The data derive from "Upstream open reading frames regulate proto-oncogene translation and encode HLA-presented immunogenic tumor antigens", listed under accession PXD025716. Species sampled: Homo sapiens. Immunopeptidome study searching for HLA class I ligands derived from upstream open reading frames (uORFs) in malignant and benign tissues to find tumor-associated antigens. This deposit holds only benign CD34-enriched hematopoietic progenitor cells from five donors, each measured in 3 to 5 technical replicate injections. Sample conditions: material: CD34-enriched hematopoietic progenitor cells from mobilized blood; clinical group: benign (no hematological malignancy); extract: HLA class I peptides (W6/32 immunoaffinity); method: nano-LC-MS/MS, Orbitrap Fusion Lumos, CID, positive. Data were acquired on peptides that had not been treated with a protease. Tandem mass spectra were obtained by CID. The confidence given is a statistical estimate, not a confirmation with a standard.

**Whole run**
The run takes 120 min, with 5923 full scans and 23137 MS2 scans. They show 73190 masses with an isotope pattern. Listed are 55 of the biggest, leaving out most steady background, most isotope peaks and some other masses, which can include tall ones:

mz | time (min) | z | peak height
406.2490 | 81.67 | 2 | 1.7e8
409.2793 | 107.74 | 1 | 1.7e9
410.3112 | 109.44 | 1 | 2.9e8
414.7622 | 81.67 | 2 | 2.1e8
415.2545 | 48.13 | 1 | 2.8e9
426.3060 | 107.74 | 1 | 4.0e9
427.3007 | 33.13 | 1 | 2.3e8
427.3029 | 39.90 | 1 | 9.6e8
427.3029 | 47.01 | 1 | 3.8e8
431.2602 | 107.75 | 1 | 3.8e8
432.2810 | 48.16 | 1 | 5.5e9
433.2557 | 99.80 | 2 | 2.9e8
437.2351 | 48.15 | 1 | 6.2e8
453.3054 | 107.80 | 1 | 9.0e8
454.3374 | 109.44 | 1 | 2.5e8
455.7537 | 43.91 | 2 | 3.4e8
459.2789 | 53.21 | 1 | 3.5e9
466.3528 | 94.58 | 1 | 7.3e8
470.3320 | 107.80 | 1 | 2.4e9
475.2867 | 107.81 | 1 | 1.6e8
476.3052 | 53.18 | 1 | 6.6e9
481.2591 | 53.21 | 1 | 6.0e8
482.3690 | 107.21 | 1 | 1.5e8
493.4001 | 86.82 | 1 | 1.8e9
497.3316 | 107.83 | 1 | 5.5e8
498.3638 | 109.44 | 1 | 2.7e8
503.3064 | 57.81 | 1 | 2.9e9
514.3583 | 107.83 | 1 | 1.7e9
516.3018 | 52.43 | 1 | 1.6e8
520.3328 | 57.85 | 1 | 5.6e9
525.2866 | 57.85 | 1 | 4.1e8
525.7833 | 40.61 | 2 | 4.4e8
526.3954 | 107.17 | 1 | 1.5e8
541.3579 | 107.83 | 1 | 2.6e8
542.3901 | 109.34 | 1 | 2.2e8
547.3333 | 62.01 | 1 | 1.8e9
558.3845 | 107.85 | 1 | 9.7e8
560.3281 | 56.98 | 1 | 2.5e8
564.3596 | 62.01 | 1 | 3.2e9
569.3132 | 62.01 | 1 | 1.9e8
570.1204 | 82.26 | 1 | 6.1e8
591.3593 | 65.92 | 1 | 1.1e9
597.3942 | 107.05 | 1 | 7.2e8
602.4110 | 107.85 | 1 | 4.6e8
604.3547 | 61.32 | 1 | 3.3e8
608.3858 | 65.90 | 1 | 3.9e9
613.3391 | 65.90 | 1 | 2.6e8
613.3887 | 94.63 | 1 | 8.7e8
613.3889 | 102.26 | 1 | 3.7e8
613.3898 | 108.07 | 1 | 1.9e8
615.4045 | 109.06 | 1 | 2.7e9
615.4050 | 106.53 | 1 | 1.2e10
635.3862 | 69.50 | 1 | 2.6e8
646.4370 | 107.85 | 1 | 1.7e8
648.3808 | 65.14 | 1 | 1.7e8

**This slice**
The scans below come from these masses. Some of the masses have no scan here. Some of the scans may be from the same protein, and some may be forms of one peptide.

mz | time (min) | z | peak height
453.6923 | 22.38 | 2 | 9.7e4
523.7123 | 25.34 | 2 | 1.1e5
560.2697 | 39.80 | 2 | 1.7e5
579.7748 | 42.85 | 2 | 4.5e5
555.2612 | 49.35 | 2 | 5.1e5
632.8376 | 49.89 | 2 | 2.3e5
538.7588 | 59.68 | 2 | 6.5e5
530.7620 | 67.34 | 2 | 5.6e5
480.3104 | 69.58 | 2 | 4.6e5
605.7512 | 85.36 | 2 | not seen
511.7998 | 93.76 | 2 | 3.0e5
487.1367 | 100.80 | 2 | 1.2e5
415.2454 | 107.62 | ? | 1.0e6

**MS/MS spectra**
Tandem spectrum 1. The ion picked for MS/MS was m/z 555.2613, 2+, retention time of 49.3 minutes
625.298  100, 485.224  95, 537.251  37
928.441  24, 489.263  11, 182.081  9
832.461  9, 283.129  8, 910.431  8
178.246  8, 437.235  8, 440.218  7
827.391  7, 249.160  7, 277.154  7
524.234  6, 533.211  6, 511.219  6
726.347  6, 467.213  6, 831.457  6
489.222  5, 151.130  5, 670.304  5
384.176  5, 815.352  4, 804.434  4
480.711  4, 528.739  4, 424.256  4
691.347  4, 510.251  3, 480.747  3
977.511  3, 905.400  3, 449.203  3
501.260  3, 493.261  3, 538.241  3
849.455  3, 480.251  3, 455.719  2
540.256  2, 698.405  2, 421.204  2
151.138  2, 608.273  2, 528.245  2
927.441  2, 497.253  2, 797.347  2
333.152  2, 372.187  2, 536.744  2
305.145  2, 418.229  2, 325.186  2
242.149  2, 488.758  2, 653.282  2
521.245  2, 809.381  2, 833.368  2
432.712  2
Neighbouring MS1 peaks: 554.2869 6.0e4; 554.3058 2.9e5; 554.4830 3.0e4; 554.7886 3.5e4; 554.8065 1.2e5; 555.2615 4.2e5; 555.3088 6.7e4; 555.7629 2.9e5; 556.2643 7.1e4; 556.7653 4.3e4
Identified fragments: 182.081 [y1 +Y]; 283.129 [y2 +T]; 384.176 [y3 +T]; 485.224 [y4 +T]; 670.304 [y6 +GQ]; 833.368 [y7 +Y]; 277.154 [b2 +YL]; 440.218 [b3 +Y]; 625.298 [b5 +GQ]; 726.347 [b6 +T]; 827.391 [b7 +T]; 928.441 [b8 +T]; 467.213 [y4-H2O]; 653.282 [y6-NH3]; 815.352 [y7-H2O]; 608.273 [b5-NH3]; 809.381 [b7-H2O]; 910.431 [b8-H2O]; 249.160 [a2]
Matches:
1. YLYGQTTTY - 99%

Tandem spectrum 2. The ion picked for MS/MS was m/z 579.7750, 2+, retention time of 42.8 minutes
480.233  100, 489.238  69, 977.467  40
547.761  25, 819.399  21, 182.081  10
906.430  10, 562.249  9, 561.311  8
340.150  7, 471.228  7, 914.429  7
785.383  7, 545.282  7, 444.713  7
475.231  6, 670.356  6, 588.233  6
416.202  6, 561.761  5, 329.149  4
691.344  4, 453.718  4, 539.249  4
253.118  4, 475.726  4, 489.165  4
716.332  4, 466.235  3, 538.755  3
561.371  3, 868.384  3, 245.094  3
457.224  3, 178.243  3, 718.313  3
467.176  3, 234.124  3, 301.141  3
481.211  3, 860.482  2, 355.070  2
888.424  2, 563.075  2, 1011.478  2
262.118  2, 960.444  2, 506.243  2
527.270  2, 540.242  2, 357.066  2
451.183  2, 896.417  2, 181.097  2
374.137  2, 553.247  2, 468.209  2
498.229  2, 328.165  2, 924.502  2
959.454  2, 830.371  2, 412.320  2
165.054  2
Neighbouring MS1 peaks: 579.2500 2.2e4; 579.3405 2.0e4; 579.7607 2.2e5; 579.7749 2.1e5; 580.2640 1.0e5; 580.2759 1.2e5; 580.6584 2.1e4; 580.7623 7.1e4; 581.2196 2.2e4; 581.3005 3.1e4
Identified fragments: 182.081 [y1 +Y]; 253.118 [y2 +A]; 340.150 [y3 +S]; 468.209 [y4 +Q]; 691.344 [b6]; 819.399 [b7 +Q]; 906.430 [b8 +S]; 453.718 [b8++]; 977.467 [b9 +A]; 489.238 [b9++]; 451.183 [y4-NH3]; 888.424 [b8-H2O]; 444.713 [b8-H2O++]; 959.454 [b9-H2O]; 960.444 [b9-NH3]; 480.233 [b9-H2O++]
Matches:
1. HPIDDLQSAY - 90%
Another precursor seems to contribute: M(+15.99)PEDVKNFY [z=2] - 245.094 [b2]; 329.149 [y2]; 374.137 [b3]; 489.165 [b4]; 588.233 [b5]; 670.356 [y5]; 716.332 [b6]; 785.383 [y6]; 830.371 [b7]; 914.429 [y7]; 1011.478 [y8]

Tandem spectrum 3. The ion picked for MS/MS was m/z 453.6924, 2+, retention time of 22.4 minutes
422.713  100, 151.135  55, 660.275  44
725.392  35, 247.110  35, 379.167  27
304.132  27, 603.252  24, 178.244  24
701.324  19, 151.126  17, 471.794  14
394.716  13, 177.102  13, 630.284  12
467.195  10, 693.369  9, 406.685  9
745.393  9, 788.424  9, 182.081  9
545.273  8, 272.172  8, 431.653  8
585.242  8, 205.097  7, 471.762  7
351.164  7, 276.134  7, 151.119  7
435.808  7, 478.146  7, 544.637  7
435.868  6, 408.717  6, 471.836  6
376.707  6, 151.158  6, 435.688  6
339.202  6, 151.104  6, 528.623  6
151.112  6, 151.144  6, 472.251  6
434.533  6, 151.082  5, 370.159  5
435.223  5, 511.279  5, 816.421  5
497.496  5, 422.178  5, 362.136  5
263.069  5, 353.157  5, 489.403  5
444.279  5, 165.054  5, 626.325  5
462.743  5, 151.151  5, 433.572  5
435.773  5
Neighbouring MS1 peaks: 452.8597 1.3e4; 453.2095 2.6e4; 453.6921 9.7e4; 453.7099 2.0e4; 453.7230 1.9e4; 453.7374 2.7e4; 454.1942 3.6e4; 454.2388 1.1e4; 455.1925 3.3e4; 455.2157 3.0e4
Identified fragments: 247.110 [y2 +PM]; 304.132 [y3 +G]; 467.195 [y4 +Y]; 353.157 [b3 +HQS]; 603.252 [b5 +SY]; 660.275 [b6 +G]; 379.167 [b7++ +P]; 422.178 [b4-H2O]; 585.242 [b5-H2O]; 370.159 [b7-H2O++]
Matches:
1. HQSSYGPM - 99%

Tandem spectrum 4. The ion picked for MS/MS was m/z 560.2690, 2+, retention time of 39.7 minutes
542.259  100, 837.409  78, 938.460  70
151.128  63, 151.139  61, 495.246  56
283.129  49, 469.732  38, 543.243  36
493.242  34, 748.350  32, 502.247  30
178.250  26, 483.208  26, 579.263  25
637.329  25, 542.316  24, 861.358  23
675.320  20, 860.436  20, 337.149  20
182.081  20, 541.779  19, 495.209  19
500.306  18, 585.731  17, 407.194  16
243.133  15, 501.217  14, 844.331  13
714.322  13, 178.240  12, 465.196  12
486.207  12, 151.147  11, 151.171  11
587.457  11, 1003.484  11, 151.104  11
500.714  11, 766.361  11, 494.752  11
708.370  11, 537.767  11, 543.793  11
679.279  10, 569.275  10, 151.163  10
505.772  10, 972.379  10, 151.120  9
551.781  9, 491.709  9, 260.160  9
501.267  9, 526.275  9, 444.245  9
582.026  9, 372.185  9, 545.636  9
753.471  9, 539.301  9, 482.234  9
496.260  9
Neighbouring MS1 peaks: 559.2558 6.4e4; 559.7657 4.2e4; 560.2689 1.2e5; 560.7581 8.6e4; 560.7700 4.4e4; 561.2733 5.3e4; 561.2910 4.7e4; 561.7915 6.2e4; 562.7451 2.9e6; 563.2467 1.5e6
Identified fragments: 182.081 [y1 +Y]; 283.129 [y2 +T]; 483.208 [y4 +AE]; 766.361 [y7 +PSV]; 637.329 [b6]; 708.370 [b7 +A]; 837.409 [b8 +E]; 938.460 [b9 +T]; 465.196 [y4-H2O]; 748.350 [y7-H2O]; 337.149 [b3-NH3]
Matches:
1. QPQPSVAETY - 99%

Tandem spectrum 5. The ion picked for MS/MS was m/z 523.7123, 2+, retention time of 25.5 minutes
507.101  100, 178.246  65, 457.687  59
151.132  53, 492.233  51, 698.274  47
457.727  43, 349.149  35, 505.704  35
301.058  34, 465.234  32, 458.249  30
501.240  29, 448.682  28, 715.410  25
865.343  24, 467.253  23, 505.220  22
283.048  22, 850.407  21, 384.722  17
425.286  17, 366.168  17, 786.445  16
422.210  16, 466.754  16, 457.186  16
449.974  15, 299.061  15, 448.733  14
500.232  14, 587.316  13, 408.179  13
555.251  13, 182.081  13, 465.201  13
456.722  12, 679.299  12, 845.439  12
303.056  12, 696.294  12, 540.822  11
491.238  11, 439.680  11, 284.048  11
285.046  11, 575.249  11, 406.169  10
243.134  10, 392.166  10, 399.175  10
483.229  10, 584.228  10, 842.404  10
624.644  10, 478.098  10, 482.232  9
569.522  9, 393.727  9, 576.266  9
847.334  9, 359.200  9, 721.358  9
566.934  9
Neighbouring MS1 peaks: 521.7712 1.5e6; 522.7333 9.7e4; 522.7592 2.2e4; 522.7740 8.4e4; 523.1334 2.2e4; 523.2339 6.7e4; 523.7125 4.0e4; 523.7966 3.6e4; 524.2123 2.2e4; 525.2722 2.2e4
Identified fragments: 182.081 [y1 +Y]; 584.228 [y7]; 698.274 [y9 +GG]; 349.149 [b3 +NAY]; 406.169 [b4 +G]; 865.343 [b11]; 847.334 [b11-H2O]
Matches:
1. NAYGGGGGGSSY - 90%

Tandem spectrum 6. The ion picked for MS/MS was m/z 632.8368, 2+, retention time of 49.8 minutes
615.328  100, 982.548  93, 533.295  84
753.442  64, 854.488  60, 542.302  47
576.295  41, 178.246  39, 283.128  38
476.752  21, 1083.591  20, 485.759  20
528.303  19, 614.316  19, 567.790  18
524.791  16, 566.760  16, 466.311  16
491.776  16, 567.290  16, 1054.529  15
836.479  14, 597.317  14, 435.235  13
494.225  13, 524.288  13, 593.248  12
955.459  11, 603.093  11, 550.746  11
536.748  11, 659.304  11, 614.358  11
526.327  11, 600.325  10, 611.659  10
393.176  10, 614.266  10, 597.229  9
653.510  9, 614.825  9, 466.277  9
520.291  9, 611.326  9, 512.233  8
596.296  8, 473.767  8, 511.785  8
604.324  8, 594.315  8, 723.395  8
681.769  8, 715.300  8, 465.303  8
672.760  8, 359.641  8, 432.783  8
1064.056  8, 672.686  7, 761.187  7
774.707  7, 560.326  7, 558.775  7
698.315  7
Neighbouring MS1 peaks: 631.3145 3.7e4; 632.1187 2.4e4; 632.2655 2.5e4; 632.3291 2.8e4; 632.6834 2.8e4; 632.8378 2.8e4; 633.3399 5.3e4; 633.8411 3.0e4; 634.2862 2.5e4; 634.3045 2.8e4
Identified fragments: 283.128 [y2 +TY]; 512.233 [y4 +TQ]; 698.315 [y5 +W]; 955.459 [y7 +RT]; 1054.529 [y8 +V]; 576.295 [y9++ +P]; 466.311 [b4]; 753.442 [b6 +TW]; 854.488 [b7 +T]; 982.548 [b8 +Q]; 491.776 [b8++]; 1083.591 [b9 +T]; 542.302 [b9++]; 393.176 [y3-H2O]; 494.225 [y4-H2O]; 567.290 [y9-H2O++]; 567.790 [y9-NH3++]; 836.479 [b7-H2O]; 533.295 [b9-H2O++]
Matches:
1. LPVRTWTQTY - 99%

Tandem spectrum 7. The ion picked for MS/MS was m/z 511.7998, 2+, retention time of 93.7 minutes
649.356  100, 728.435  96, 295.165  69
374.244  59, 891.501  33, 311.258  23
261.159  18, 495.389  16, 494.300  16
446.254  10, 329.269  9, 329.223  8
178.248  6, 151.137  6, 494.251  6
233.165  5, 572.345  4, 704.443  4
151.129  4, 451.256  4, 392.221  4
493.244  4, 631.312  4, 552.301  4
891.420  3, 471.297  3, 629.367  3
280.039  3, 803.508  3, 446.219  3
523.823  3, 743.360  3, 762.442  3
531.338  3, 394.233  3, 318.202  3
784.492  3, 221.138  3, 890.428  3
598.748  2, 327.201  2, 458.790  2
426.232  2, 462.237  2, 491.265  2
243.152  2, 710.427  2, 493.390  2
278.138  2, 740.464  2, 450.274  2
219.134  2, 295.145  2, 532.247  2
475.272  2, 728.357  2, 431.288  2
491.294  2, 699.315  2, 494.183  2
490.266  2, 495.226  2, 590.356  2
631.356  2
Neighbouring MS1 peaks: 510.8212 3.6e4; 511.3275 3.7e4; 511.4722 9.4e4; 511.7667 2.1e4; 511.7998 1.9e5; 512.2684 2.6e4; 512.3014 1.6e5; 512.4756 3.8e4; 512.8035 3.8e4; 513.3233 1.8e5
Identified fragments: 295.165 [y2 +YL]; 394.233 [y3 +V]; 451.256 [y4 +G]; 552.301 [y5 +T]; 649.356 [y6 +P]; 762.442 [y7 +L]; 261.159 [b2 +FL]; 374.244 [b3 +L]; 471.297 [b4 +P]; 572.345 [b5 +T]; 629.367 [b6 +G]; 728.435 [b7 +V]; 891.501 [b8 +Y]; 243.152 [b2-H2O]; 710.427 [b7-H2O]; 233.165 [a2]
Matches:
1. FLLPTGVYL - 99%

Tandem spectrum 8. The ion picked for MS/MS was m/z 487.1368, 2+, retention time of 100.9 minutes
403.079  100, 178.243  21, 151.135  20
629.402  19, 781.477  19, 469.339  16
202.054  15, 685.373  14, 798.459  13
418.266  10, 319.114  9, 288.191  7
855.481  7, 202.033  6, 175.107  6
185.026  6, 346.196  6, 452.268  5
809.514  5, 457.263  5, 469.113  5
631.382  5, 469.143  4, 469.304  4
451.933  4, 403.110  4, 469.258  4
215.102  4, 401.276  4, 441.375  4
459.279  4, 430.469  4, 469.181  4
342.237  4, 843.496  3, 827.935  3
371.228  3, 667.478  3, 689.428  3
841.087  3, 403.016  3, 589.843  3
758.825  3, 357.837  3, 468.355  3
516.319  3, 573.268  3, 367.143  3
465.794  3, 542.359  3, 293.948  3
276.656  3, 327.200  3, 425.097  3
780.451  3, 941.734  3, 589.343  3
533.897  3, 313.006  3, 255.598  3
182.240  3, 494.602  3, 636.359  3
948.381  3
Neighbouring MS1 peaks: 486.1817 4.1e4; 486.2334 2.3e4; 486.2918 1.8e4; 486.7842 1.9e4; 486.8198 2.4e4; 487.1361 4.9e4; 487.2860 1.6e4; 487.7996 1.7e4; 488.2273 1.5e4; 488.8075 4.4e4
Identified fragments: -
Matches: unassigned
Some peaks fit a peptide that may have been co-isolated: FLIAALDVL [z=2] - 346.196 [y3]; 459.279 [y4]; 516.319 [b5]; 629.402 [b6]; 843.496 [b8]

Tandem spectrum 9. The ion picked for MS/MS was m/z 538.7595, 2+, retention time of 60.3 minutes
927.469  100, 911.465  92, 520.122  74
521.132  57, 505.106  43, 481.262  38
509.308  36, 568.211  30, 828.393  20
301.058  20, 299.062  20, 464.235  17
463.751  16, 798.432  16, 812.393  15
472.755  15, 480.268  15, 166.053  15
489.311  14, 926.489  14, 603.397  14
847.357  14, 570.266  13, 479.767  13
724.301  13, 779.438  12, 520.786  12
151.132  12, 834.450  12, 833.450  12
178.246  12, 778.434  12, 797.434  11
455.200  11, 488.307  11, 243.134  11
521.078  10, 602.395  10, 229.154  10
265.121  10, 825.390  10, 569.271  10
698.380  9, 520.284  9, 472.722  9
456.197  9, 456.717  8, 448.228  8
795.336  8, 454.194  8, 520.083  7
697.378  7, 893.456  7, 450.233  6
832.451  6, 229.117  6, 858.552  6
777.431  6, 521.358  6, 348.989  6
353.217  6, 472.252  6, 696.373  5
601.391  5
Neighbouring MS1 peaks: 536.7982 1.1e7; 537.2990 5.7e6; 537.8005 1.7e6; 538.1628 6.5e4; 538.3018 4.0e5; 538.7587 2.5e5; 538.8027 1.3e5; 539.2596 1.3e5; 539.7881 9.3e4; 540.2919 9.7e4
Identified fragments: 166.053 [y1 +M(+15.99)]; 265.121 [y2 +V]; 568.211 [y5 +GDM]; 724.301 [y7 +GV]; 795.336 [y8 +A]; 353.217 [b4]; 509.308 [b6 +GV]; 812.393 [b9 +GDM]; 911.465 [b10 +V]; 893.456 [b10-H2O]
Matches:
1. LPAAGVGDMVM(+15.99) - 95%

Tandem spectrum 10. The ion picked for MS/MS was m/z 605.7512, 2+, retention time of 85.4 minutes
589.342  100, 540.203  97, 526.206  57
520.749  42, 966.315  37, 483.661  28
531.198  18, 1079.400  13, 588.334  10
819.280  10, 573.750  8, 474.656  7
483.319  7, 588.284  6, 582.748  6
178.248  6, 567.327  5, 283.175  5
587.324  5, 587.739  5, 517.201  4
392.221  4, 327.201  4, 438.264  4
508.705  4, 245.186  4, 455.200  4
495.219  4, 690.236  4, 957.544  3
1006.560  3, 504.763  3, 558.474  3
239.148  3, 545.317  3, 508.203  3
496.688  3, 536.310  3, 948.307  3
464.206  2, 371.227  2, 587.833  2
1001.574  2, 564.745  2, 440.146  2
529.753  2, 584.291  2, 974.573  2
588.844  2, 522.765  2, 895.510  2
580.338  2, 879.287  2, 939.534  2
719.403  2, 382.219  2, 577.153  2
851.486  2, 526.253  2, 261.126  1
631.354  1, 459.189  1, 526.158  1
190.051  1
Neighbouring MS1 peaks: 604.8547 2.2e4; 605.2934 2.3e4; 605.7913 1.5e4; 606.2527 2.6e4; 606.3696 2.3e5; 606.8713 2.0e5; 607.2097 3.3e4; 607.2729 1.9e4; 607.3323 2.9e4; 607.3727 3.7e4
Identified fragments: 245.186 [y2 +IL]; 392.221 [y3 +M(+15.99)]; 690.236 [b6]; 819.280 [b7 +E]; 966.315 [b8 +M(+15.99)]; 1079.400 [b9 +I]; 948.307 [b8-H2O]; 573.750 [prec-CH4SO++]
Matches:
1. DLCENDEM(+15.99)IL - 90%

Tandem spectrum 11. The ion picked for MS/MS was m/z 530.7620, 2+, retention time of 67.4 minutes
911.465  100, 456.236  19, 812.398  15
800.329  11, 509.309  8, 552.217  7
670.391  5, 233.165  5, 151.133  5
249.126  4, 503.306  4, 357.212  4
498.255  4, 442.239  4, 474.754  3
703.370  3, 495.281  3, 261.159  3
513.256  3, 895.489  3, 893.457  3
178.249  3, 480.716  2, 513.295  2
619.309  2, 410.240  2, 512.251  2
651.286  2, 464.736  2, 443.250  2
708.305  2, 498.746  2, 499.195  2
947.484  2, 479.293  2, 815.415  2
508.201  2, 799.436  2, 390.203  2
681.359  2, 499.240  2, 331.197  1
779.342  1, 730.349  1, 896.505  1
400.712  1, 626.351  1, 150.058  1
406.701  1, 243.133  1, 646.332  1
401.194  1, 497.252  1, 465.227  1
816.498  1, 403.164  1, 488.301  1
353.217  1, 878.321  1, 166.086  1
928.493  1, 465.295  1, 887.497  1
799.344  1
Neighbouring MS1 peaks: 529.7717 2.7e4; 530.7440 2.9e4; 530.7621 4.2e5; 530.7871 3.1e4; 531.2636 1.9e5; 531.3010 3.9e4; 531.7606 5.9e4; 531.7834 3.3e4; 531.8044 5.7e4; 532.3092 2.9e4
Relative to scan 9, this peptide measures about 16.00 Da lighter. The peaks in common include scan 9's b4, b6, b9 and b10. Shifted by that mass: that scan's y1 to 150.058, y2 to 249.126, y5 to 552.217, y7 to 708.305, y8 to 779.342.
Identified fragments: 150.058 [y1 +M]; 249.126 [y2 +V]; 552.217 [y5 +GDM]; 651.286 [y6 +V]; 708.305 [y7 +G]; 779.342 [y8 +A]; 353.217 [b4]; 410.240 [b5 +G]; 509.309 [b6 +V]; 681.359 [b8 +GD]; 812.398 [b9 +M]; 911.465 [b10 +V]; 893.457 [b10-H2O]; 403.164 [int VGDM]
Matches:
1. LPAAGVGDMVM - 99%

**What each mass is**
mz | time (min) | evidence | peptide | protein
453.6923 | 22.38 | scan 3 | HQSSYGPM | HNRNPA0
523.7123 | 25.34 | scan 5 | NAYGGGGGGSSY | HNRNPA0
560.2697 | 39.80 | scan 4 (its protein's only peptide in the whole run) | QPQPSVAETY | ZFR (rests on one peptide)
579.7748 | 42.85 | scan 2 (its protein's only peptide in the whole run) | HPIDDLQSAY | TRIM59 (rests on one peptide)
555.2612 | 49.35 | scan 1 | YLYGQTTTY | TOP2A
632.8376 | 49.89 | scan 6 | LPVRTWTQTY | TOP2A
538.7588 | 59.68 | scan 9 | LPAAGVGDMVM(+15.99) | RPL23
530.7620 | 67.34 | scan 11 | LPAAGVGDMVM | RPL23
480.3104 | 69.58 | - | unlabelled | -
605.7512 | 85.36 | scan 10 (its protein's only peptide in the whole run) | DLCENDEM(+15.99)IL | TDRD15 (rests on one peptide)
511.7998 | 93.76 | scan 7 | FLLPTGVYL | PIK3CD
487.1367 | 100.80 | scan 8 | unlabelled | -
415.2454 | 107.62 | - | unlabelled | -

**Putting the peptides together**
- Scans 1 and 6: 2 peptides of DNA topoisomerase 2-alpha (TOP2A, P11388). These scans cover residues 684-692 and 926-935 of its 1531 residues.
- Scans 3 and 5: 2 peptides of Heterogeneous nuclear ribonucleoprotein A0 (HNRNPA0, Q13151). These scans cover residues 232-243 and 261-268 of its 305 residues.